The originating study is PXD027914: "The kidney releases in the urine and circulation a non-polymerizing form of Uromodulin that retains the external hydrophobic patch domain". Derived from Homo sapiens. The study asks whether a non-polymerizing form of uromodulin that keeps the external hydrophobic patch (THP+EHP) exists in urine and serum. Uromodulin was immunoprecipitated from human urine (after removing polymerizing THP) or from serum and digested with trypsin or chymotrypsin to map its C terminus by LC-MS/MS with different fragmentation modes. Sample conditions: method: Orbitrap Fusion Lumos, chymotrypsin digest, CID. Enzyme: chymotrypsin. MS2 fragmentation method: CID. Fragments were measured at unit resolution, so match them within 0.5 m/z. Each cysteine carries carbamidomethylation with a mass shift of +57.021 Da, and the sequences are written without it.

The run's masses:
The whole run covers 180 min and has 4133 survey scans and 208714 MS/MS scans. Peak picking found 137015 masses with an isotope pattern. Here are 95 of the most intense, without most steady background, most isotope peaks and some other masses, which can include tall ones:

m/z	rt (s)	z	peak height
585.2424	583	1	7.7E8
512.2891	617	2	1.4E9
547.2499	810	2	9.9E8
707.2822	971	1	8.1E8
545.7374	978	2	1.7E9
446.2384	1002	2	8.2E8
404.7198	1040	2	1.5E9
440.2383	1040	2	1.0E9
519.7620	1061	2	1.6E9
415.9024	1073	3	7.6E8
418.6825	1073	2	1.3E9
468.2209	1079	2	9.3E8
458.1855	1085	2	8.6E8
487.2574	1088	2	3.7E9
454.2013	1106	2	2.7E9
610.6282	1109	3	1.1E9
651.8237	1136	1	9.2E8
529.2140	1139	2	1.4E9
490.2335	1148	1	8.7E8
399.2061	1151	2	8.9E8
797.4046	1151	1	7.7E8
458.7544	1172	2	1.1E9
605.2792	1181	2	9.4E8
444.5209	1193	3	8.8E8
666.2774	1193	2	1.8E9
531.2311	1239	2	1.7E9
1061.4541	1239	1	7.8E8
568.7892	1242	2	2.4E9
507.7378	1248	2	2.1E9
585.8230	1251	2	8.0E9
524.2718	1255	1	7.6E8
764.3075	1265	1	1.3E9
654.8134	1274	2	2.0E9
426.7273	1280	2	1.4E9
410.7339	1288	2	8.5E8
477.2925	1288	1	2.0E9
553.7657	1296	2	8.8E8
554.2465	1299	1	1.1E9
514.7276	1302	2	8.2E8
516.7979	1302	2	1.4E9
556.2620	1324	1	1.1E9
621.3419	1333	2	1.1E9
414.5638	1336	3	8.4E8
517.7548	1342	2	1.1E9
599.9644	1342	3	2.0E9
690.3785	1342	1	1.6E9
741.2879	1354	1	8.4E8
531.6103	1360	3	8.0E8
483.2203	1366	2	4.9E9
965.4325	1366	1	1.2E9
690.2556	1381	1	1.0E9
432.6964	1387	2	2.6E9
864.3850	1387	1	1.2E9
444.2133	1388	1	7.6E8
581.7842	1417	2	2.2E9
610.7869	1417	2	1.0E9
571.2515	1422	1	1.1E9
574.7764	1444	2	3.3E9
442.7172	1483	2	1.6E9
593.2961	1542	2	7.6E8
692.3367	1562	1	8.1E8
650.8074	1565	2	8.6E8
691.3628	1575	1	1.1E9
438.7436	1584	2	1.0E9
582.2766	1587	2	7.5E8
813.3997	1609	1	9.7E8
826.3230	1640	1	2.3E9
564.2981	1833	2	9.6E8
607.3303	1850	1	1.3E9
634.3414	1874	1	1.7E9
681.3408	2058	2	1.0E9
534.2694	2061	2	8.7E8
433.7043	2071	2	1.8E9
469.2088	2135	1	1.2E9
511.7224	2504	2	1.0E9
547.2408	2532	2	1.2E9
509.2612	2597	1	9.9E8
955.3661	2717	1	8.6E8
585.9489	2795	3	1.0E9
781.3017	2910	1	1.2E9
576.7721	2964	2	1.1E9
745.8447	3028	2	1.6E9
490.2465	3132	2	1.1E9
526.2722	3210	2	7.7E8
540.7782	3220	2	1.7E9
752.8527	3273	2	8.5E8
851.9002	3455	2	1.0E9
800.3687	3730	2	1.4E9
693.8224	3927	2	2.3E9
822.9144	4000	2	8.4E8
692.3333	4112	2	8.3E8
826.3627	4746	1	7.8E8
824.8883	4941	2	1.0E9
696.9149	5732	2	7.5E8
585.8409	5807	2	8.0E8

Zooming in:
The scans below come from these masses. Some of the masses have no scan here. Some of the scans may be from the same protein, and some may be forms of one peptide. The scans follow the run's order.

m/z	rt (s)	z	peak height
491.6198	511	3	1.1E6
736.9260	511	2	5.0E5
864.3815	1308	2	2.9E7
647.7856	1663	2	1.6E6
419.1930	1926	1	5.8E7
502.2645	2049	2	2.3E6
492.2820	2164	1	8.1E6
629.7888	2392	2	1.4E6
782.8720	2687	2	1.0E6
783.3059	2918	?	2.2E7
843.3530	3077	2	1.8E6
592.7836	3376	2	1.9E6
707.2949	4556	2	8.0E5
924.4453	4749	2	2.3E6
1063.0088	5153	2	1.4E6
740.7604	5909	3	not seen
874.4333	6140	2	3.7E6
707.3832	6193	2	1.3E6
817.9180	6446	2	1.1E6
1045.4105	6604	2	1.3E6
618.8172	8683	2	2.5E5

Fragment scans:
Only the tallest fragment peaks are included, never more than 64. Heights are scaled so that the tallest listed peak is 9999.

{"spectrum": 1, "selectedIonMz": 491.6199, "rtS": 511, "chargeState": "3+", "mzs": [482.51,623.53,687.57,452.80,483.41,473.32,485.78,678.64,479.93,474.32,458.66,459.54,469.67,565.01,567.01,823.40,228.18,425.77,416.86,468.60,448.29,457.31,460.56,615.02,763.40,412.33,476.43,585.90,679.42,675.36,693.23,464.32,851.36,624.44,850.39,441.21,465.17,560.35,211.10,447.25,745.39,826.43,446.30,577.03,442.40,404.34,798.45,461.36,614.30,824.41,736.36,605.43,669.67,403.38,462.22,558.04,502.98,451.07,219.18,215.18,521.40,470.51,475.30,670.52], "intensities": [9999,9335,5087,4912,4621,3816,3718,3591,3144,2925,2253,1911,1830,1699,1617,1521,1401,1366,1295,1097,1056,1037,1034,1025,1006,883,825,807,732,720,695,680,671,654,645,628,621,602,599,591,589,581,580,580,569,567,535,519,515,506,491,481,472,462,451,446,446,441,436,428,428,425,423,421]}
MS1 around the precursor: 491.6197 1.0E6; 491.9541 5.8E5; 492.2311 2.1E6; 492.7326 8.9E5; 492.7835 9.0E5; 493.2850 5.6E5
ID: VQIKSNKDKEGKV (confident)
From: Cadherin-1 (CDH1, P12830)
Ion assignments:
mz,ion
560.35,y5
675.36,y6
502.98,y9^2+
567.01,y10^2+
623.53,y11^2+
687.57,y12^2+
228.18,b2
798.45,b7
457.31,b8^2+
521.40,b9^2+
585.90,b10^2+
678.64,b12^2+
452.80,b12^3+
211.10,b2-NH3
448.29,b8-H2O^2+
485.78,precursor-H2O^3+

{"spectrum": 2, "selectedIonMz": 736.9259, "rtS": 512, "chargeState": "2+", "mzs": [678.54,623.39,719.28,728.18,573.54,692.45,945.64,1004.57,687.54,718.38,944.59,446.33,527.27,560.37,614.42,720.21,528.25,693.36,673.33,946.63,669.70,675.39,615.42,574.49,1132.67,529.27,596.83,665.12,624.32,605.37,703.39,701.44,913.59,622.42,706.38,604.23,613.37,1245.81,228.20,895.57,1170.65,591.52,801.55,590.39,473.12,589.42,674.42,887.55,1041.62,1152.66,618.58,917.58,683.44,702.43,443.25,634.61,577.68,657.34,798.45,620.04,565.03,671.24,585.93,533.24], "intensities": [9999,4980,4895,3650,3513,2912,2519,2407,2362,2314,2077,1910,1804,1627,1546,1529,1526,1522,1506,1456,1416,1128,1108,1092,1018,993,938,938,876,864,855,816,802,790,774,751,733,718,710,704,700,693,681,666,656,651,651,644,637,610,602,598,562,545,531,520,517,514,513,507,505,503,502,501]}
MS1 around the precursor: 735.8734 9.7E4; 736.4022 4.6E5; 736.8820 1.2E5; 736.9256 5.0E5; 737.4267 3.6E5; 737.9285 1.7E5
The same neutral mass as scan 1, in a different charge state and at about the same time. Shared peaks include scan 1's b7, y5, y6, y11^2+ and y12^2+.
ID: VQIKSNKDKEGKV (confident)
From: Cadherin-1 (CDH1, P12830)
Ion assignments:
mz,ion
560.37,y5
675.39,y6
917.58,y8
1004.57,y9
1132.67,y10
1245.81,y11
623.39,y11^2+
687.54,y12^2+
798.45,b7
913.59,b8
1041.62,b9
1170.65,b10
657.34,y6-H2O
895.57,b8-H2O
1152.66,b10-H2O
614.42,b11^2+ or y11-H2O^2+
678.54,b12^2+ or y12-H2O^2+
728.18,precursor-H2O^2+

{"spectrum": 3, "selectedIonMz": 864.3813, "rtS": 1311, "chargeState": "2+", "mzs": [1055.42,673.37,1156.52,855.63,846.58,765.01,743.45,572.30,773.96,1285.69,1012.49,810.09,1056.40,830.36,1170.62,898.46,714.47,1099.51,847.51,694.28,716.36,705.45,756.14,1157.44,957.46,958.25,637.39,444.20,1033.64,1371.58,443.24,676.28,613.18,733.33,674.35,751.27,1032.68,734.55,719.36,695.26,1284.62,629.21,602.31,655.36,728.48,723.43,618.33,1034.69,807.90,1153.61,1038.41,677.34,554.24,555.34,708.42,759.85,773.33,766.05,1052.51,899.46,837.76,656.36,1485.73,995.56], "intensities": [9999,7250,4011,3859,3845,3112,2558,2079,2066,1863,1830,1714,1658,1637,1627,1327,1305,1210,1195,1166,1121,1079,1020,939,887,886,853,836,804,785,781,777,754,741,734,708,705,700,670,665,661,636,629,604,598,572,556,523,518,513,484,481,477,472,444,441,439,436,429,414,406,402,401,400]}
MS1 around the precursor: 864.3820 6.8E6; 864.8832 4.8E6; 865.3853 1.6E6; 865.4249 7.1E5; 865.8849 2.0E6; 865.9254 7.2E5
ID: IENSKTPQNSADCTY (confident)
Ion assignments:
mz,ion
443.24,y3
629.21,y5
716.36,y6
830.36,y7
1055.42,y9
1156.52,y10
1284.62,y11
1371.58,y12
1485.73,y13
743.45,y13^2+
807.90,y14^2+
444.20,b4
572.30,b5
673.37,b6
898.46,b8
1012.49,b9
1099.51,b10
1170.62,b11
1285.69,b12
773.96,b14^2+
1038.41,y9-NH3
554.24,b5-H2O
655.36,b6-H2O
995.56,b9-NH3
1153.61,b11-NH3
765.01,b14-H2O^2+
855.63,precursor-H2O^2+
674.35,b6 isotope
899.46,b8 isotope
1056.40,y9 isotope
1157.44,y10 isotope

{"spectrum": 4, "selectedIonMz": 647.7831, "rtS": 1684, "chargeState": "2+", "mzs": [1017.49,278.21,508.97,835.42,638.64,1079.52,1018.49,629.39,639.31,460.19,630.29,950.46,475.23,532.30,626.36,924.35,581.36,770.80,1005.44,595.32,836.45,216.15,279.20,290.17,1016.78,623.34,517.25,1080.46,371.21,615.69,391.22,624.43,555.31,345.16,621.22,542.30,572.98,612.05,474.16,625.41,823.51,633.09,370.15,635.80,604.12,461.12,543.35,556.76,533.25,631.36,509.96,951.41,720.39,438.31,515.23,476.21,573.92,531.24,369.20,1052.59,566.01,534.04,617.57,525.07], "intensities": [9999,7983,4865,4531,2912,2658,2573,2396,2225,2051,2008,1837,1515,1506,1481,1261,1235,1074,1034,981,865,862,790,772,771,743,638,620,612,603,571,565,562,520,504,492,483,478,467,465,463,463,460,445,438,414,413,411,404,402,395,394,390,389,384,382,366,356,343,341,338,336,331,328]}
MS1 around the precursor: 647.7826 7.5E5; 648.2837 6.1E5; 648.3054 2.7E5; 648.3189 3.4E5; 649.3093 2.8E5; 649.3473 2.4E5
ID: SQEDPDYGIRD (confident)
From: Catalase (CAT, P04040)
Ion assignments:
mz,ion
290.17,y2
623.34,y5
835.42,y7
950.46,y8
1079.52,y9
216.15,b2
345.16,b3
1005.44,b9
581.36,b10^2+
720.39,y6-H2O
595.32,y10-H2O^2+
460.19,b4 or y4
638.64,precursor-H2O^2+
836.45,y7 isotope
951.41,y8 isotope
1080.46,y9 isotope

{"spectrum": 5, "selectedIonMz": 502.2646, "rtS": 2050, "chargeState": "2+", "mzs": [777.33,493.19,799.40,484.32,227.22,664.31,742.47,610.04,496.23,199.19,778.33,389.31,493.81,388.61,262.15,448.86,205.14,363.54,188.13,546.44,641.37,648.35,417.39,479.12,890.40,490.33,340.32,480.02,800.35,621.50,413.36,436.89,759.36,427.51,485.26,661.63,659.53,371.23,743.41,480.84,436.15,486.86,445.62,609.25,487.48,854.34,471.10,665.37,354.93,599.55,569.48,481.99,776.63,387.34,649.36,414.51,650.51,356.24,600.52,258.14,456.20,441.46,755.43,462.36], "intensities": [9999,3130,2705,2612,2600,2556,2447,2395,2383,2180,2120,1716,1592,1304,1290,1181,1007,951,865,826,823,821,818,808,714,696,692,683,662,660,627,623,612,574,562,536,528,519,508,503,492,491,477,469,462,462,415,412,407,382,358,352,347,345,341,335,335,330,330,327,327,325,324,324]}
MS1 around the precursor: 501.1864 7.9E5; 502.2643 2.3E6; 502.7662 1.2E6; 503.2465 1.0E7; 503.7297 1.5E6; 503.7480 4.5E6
ID: IIERETGW (confident)
From: Cadherin-1 (CDH1, P12830)
Ion assignments:
mz,ion
205.14,y1
262.15,y2
648.35,y5
777.33,y6
389.31,y6^2+
890.40,y7
227.22,b2
356.24,b3
641.37,b5
742.47,b6
799.40,b7
188.13,y1-NH3
759.36,y6-H2O
199.19,a2
484.32,a4
493.19,precursor-H2O^2+
649.36,y5 isotope
743.41,b6 isotope
778.33,y6 isotope
800.35,b7 isotope

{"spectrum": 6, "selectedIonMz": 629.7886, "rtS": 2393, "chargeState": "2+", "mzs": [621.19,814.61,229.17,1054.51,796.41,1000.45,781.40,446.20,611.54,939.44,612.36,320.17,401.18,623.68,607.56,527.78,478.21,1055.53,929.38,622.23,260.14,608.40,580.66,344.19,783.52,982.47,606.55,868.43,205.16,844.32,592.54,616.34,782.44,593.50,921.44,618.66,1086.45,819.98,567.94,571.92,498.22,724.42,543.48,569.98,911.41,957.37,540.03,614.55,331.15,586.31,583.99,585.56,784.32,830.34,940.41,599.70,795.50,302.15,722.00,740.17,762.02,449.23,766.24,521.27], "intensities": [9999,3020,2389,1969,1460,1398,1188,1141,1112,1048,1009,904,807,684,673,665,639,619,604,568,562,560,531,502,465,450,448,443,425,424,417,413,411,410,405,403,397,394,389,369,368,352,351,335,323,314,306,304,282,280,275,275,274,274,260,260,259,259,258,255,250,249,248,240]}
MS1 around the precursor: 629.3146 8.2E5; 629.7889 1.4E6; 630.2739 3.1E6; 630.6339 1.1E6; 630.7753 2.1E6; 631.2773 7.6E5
ID: TAELTHGASAN(deam)W (confident)
From: Cadherin-1 (CDH1, P12830)
Ion assignments:
mz,ion
205.16,y1
320.17,y2
478.21,y4
844.32,y8
957.37,y9
1086.45,y10
781.40,b8
868.43,b9
939.44,b10
1054.51,b11
498.22,b5-H2O
921.44,b10-H2O
621.19,precursor-H2O^2+
782.44,b8 isotope
1055.53,b11 isotope

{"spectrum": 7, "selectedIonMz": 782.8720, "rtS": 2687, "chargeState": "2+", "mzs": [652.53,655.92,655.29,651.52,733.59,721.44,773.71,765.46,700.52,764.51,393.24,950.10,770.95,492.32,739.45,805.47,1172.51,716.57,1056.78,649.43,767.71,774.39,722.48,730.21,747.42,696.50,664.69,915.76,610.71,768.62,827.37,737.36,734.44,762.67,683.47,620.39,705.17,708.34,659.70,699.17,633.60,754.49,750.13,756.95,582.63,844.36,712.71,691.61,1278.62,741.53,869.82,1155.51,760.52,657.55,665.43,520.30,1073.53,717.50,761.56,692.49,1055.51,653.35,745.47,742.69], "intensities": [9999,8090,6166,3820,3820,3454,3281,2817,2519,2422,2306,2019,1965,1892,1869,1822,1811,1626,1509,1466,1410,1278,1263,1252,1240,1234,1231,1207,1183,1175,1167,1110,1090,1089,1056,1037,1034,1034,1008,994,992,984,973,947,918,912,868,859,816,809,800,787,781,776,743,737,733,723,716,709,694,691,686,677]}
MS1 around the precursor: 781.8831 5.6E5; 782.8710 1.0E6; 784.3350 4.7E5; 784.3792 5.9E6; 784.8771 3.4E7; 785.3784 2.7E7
ID: NTANDDNVTQVRAF (confident)
From: Catalase (CAT, P04040)
Ion assignments:
mz,ion
393.24,y3
492.32,y4
620.39,y5
721.44,y6
1278.62,y11
745.47,b7
844.36,b8
1073.53,b10
1172.51,b11
827.37,b8-NH3
1055.51,b10-H2O
1155.51,b11-NH3
773.71,precursor-H2O^2+
722.48,y6 isotope

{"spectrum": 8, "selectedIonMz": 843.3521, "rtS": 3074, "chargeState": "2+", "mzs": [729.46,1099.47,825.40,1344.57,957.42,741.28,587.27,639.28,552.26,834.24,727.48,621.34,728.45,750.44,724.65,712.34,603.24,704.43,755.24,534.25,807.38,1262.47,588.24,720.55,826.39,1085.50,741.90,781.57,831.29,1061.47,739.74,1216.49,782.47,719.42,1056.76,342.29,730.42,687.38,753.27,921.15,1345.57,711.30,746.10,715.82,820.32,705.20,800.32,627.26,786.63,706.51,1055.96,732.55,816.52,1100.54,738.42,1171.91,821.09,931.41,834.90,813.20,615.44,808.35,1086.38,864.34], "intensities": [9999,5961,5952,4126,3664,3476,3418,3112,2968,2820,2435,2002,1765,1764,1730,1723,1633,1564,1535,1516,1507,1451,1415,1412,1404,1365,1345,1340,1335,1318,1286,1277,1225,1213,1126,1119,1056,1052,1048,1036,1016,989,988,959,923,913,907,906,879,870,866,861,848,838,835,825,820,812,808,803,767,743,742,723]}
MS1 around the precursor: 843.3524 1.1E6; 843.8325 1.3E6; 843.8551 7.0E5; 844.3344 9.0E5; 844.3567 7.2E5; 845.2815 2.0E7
ID: unassigned

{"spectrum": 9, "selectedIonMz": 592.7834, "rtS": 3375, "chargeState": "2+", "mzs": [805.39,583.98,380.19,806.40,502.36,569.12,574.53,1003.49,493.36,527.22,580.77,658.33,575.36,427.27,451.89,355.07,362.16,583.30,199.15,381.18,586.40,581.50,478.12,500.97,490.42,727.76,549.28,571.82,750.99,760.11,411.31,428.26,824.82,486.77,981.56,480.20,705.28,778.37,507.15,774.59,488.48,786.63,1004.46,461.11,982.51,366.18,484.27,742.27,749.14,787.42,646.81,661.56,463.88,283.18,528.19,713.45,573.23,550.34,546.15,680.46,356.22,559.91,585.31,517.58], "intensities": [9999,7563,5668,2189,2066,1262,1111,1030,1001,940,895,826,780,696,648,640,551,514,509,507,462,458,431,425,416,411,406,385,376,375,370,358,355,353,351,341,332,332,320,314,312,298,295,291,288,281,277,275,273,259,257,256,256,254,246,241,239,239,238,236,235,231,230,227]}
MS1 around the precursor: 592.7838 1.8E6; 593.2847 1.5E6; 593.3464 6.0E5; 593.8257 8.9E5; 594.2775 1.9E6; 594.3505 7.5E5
ID: GLDRESFPTY (fairly confident)
From: Cadherin-1 (CDH1, P12830)
Ion assignments:
mz,ion
283.18,y2
380.19,y3
527.22,y4
658.33,b6
805.39,b7
1003.49,b9
502.36,b9^2+
362.16,y3-H2O
493.36,b9-H2O^2+
583.98,precursor-H2O^2+
381.18,y3 isotope
528.19,y4 isotope
806.40,b7 isotope
1004.46,b9 isotope

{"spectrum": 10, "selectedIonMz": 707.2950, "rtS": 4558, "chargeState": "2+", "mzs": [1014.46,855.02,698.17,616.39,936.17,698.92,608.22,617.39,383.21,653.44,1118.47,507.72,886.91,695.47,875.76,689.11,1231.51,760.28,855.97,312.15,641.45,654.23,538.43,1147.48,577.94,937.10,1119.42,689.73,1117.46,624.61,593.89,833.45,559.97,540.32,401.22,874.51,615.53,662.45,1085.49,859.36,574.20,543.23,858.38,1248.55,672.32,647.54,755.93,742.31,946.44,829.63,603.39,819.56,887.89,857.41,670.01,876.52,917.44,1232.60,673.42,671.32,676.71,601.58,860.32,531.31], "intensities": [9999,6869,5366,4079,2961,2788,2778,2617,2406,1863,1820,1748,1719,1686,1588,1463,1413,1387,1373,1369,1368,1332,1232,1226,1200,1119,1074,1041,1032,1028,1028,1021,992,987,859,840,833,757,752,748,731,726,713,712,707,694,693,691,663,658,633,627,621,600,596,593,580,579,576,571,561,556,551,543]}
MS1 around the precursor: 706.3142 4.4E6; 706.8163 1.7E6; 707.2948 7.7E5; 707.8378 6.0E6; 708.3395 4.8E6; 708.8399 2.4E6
ID: VTEEDWNSGETF (fairly confident)
Ion assignments:
mz,ion
540.32,y5
574.20,b5
760.28,b6
874.51,b7
1147.48,b10
1248.55,b11
312.15,b3-H2O
742.31,b6-H2O
857.41,b7-NH3
1231.51,b11-NH3
698.17,precursor-H2O^2+
1232.60,b11-NH3 isotope

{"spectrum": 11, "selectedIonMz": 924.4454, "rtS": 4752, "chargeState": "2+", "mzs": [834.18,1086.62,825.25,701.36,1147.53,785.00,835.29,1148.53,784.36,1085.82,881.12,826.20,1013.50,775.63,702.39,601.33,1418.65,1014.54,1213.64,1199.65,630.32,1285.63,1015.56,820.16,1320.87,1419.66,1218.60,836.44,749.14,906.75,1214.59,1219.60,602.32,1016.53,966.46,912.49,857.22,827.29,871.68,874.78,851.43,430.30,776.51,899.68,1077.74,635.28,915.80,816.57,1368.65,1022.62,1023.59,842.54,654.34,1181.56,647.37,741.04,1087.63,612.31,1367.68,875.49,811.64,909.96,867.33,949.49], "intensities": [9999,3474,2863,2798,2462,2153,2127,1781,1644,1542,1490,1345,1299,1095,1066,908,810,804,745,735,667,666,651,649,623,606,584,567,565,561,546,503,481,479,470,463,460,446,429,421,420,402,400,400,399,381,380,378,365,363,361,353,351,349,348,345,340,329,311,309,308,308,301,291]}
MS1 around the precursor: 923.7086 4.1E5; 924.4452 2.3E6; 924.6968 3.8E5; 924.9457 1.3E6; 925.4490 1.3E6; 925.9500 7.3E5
ID: KVTDADAPNTPAWEAVY (confident)
From: Cadherin-1 (CDH1, P12830)
Ion assignments:
mz,ion
1147.53,y10
1218.60,y11
630.32,b6
701.36,b7
912.49,b9
1013.50,b10
1181.56,b12
1367.68,b13
784.36,b15^2+
834.18,b16^2+
612.31,b6-H2O
702.39,b7 isotope
1014.54,b10 isotope
1148.53,y10 isotope
1219.60,y11 isotope

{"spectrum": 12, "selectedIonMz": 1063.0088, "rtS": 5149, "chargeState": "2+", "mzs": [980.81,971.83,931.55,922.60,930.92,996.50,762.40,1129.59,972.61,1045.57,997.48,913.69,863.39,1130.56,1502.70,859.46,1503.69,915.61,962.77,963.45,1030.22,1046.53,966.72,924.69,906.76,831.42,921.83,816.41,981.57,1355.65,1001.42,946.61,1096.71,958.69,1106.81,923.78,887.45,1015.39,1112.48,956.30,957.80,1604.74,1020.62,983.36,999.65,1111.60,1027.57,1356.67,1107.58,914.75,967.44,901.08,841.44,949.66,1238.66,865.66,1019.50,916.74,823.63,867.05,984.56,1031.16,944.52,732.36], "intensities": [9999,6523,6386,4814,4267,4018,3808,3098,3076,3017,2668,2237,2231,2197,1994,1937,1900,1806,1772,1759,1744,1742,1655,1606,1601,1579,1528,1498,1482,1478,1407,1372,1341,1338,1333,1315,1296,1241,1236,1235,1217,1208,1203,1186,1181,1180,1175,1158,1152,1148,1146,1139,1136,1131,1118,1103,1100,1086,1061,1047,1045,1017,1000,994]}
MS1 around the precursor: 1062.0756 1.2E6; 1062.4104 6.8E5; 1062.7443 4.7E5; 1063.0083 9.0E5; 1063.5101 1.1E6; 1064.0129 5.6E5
ID: ITVTDQNDNKPEFTQEVF (confident)
From: Cadherin-1 (CDH1, P12830)
Ion assignments:
mz,ion
996.50,y8
1238.66,y10
887.45,b8
1001.42,b9
1129.59,b10
1355.65,b12
1502.70,b13
930.92,b16^2+
980.81,b17^2+
1111.60,b10-H2O
1112.48,b10-NH3
859.46,a8
997.48,y8 isotope
1130.56,b10 isotope
1356.67,b12 isotope
1503.69,b13 isotope

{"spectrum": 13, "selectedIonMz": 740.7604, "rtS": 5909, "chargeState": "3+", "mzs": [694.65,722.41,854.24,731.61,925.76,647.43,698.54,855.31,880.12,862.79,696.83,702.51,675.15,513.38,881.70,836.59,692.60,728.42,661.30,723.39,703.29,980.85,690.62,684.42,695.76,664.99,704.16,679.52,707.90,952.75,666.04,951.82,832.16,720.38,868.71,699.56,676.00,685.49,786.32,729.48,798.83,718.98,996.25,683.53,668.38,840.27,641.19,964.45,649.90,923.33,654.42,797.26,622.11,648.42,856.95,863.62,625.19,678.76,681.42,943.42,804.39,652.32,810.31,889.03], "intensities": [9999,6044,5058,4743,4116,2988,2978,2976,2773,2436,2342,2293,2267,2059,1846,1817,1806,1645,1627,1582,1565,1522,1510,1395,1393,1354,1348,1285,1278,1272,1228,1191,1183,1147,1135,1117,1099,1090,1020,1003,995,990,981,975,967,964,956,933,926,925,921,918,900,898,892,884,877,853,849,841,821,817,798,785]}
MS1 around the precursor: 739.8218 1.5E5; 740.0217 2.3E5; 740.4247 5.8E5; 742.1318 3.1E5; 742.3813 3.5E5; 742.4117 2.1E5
ID: DLTKVWPHKDYPLIPVGKL isolated at M+1 (confident)
From: Catalase (CAT, P04040)
Ion assignments:
mz,ion
513.38,y5
836.59,y8
622.11,y11^2+
690.62,y12^2+
832.16,y14^2+
881.70,y15^2+
996.25,y17^2+
692.60,b11^2+
854.24,b14^2+

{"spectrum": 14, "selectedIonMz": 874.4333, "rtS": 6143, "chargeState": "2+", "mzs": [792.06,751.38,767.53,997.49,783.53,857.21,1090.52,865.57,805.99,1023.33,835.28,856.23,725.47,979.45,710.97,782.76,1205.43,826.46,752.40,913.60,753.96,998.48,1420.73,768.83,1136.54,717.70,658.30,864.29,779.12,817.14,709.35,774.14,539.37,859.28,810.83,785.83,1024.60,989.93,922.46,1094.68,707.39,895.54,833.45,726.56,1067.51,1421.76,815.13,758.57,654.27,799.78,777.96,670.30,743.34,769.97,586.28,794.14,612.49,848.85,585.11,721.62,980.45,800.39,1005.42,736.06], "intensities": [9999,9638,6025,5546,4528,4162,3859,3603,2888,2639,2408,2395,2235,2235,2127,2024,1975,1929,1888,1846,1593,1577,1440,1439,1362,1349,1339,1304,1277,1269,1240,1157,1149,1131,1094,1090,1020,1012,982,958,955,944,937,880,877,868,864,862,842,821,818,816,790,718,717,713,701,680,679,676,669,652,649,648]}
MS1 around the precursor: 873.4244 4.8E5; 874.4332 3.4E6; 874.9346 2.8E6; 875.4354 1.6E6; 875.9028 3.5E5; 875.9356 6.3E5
ID: TILSQDPELPDKNMF (confident)
From: Cadherin-1 (CDH1, P12830)
Ion assignments:
mz,ion
539.37,y4
654.27,y5
751.38,y6
864.29,y7
1090.52,y9
1205.43,y10
1420.73,y12
710.97,y12^2+
767.53,y13^2+
658.30,b6
997.49,b9
1094.68,b10
792.06,b14^2+
979.45,b9-H2O
865.57,precursor-H2O^2+
752.40,y6 isotope
998.48,b9 isotope
1421.76,y12 isotope

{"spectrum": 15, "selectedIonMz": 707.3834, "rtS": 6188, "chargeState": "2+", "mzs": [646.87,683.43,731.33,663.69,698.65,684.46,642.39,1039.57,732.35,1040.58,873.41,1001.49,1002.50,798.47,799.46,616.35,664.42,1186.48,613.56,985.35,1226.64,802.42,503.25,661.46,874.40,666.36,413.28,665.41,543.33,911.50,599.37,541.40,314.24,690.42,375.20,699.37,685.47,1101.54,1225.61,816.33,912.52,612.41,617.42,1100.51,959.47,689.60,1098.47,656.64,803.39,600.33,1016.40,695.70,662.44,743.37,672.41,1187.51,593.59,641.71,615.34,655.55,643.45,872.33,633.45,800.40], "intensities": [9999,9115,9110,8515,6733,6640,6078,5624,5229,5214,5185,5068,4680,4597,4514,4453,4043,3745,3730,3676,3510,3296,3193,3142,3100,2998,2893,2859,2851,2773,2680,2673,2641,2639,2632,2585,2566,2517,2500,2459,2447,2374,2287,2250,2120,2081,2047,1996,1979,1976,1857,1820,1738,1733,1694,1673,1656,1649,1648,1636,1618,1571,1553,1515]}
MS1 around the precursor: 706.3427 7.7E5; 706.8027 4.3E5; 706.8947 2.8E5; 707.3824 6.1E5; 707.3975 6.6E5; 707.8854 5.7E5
ID: TLVVQAADLQGEGL (confident)
From: Cadherin-1 (CDH1, P12830)
Ion assignments:
mz,ion
375.20,y4
503.25,y5
616.35,y6
731.33,y7
802.42,y8
873.41,y9
1001.49,y10
1100.51,y11
314.24,b3
413.28,b4
541.40,b5
612.41,b6
683.43,b7
798.47,b8
911.50,b9
1039.57,b10
1225.61,b12
599.37,y6-NH3
666.36,b7-NH3
698.65,precursor-H2O^2+
617.42,y6 isotope
732.35,y7 isotope
803.39,y8 isotope
874.40,y9 isotope

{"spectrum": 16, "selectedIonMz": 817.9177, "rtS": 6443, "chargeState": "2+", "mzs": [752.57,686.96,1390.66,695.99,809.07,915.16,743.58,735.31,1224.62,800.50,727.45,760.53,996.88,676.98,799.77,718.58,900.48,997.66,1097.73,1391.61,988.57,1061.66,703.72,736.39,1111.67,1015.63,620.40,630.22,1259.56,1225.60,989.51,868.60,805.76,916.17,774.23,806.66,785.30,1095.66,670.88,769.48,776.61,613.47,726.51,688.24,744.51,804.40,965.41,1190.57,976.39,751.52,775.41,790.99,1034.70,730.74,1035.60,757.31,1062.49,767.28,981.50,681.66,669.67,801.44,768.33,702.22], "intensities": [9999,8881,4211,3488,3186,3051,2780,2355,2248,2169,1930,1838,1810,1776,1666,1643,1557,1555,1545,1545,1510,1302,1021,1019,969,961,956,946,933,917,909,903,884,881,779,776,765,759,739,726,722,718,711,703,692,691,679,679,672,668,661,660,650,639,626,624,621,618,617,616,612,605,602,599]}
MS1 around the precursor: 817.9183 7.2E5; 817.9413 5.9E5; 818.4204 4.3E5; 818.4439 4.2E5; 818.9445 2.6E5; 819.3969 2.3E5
ID: TIQYNDPTQESIIL (fairly confident)
From: Cadherin-1 (CDH1, P12830)
Ion assignments:
mz,ion
702.22,y6
900.48,y8
1015.63,y9
620.40,b5
735.31,b6
1061.66,b9
1190.57,b10
1390.66,b12
785.30,y7-H2O
1259.56,b11-H2O
804.40,a7
809.07,precursor-H2O^2+
736.39,b6 isotope
1062.49,b9 isotope
1391.61,b12 isotope

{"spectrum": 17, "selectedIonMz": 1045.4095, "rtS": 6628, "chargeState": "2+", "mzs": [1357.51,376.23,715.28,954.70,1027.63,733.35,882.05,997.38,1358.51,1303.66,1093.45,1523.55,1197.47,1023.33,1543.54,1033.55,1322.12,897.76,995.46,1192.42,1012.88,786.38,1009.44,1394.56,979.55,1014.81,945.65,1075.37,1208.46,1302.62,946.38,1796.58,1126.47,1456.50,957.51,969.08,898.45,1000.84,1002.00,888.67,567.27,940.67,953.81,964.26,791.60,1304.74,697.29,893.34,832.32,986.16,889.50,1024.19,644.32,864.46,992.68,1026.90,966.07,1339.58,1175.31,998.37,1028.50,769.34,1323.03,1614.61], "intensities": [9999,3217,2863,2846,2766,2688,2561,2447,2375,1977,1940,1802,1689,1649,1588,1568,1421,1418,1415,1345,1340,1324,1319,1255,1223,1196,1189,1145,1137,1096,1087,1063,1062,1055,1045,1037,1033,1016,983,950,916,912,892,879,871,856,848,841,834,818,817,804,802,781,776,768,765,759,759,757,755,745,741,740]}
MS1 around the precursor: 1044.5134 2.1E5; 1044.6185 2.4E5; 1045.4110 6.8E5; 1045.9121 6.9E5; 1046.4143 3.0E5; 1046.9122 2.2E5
ID: SAMGEASVCAEDWESGEQF (confident)
Ion assignments:
mz,ion
567.27,y5
997.38,y8
1126.47,y9
1197.47,y10
1357.51,y11
1456.50,y12
1543.54,y13
1614.61,y14
733.35,b8
893.34,b9
964.26,b10
1093.45,b11
1208.46,b12
1394.56,b13
1523.55,b14
1796.58,b17
864.46,y7-H2O
1339.58,y11-H2O
715.28,b8-H2O
946.38,b10-H2O
1075.37,b11-H2O
998.37,y8 isotope
1358.51,y11 isotope

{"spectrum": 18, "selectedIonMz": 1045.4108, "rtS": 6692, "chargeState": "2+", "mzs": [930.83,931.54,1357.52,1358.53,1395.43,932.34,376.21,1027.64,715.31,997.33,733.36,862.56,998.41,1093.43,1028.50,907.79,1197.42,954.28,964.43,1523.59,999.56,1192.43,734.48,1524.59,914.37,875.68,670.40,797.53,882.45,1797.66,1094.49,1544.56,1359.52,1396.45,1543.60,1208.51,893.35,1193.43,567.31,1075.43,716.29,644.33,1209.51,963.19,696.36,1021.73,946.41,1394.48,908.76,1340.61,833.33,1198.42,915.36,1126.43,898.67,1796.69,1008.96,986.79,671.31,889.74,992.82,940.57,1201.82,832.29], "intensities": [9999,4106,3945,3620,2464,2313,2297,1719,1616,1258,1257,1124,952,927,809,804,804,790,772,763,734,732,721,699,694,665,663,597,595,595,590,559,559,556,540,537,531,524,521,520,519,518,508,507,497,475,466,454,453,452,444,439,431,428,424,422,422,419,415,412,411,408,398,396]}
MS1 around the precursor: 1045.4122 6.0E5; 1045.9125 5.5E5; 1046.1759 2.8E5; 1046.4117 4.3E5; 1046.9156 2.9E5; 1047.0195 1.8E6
The same precursor as scan 17. Recurring here: scan 17's b14, b17, y5, y8, y9, y10, y11 and y13.
ID: SAMGEASVCAEDWESGEQF (confident)
Ion assignments:
mz,ion
567.31,y5
696.36,y6
882.45,y7
997.33,y8
1126.43,y9
1197.42,y10
1357.52,y11
1543.60,y13
733.36,b8
893.35,b9
964.43,b10
1093.43,b11
1208.51,b12
1394.48,b13
1523.59,b14
1796.69,b17
715.31,b8-H2O
946.41,b10-H2O
1075.43,b11-H2O
734.48,b8 isotope
998.41,y8 isotope
1094.49,b11 isotope
1198.42,y10 isotope
1209.51,b12 isotope
1358.53,y11 isotope
1524.59,b14 isotope
1544.56,y13 isotope

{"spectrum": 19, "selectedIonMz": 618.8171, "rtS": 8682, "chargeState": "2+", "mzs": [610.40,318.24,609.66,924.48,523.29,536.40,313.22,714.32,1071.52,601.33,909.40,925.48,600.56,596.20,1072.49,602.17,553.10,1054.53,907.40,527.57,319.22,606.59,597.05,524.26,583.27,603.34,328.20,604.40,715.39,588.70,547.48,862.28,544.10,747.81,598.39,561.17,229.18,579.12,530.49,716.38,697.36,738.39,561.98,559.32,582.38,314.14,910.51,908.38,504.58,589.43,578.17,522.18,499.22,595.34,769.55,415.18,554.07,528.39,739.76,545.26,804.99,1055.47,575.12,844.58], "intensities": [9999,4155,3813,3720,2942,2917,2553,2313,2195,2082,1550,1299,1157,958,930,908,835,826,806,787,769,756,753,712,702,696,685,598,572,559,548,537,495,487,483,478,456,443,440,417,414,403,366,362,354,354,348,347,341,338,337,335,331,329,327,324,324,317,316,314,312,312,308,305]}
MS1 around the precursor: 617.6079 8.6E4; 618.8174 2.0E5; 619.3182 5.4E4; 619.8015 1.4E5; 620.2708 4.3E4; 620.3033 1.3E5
ID: DLVGNNTPIFF (confident)
From: Catalase (CAT, P04040)
Ion assignments:
mz,ion
313.22,y2
523.29,y4
738.39,y6
909.40,y8
229.18,b2
328.20,b3
499.22,b5
714.32,b7
924.48,b9
1071.52,b10
595.34,b6-H2O
596.20,b6-NH3
697.36,b7-NH3
907.40,b9-NH3
1054.53,b10-NH3
609.66,precursor-H2O^2+
524.26,y4 isotope
715.39,b7 isotope
908.38,b9-NH3 isotope
910.51,y8 isotope
925.48,b9 isotope
1055.47,b10-NH3 isotope
1072.49,b10 isotope

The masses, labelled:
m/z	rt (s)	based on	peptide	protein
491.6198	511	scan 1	VQIKSNKDKEGKV	CDH1
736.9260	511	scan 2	VQIKSNKDKEGKV	CDH1
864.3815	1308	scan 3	IENSKTPQNSADCTY	-
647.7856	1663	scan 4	SQEDPDYGIRD	CAT
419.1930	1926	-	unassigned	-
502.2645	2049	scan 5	IIERETGW	CDH1
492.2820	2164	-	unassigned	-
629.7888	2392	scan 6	TAELTHGASAN(deam)W	CDH1
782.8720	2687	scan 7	NTANDDNVTQVRAF	CAT
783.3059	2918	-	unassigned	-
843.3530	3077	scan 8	unassigned	-
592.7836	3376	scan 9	GLDRESFPTY	CDH1
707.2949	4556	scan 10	VTEEDWNSGETF	-
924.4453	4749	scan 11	KVTDADAPNTPAWEAVY	CDH1
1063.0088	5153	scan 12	ITVTDQNDNKPEFTQEVF	CDH1
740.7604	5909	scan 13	DLTKVWPHKDYPLIPVGKL isolated at M+1	CAT
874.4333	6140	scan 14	TILSQDPELPDKNMF	CDH1
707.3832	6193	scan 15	TLVVQAADLQGEGL	CDH1
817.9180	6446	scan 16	TIQYNDPTQESIIL	CDH1
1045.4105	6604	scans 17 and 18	SAMGEASVCAEDWESGEQF	-
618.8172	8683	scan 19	DLVGNNTPIFF	CAT

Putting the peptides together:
- Scans 1, 2, 5, 6, 9, 11, 12, 14, 15 and 16: 9 peptides of Cadherin-1 (CDH1, P12830). These scans cover residues 176-188, 206-213, 250-267, 303-317, 332-355, 397-413 and 627-652 of its 882 residues.
- Scans 4, 7, 13 and 19: 4 peptides of Catalase (CAT, P04040). These scans cover residues 144-154, 254-264, 298-316 and 433-446 of its 527 residues.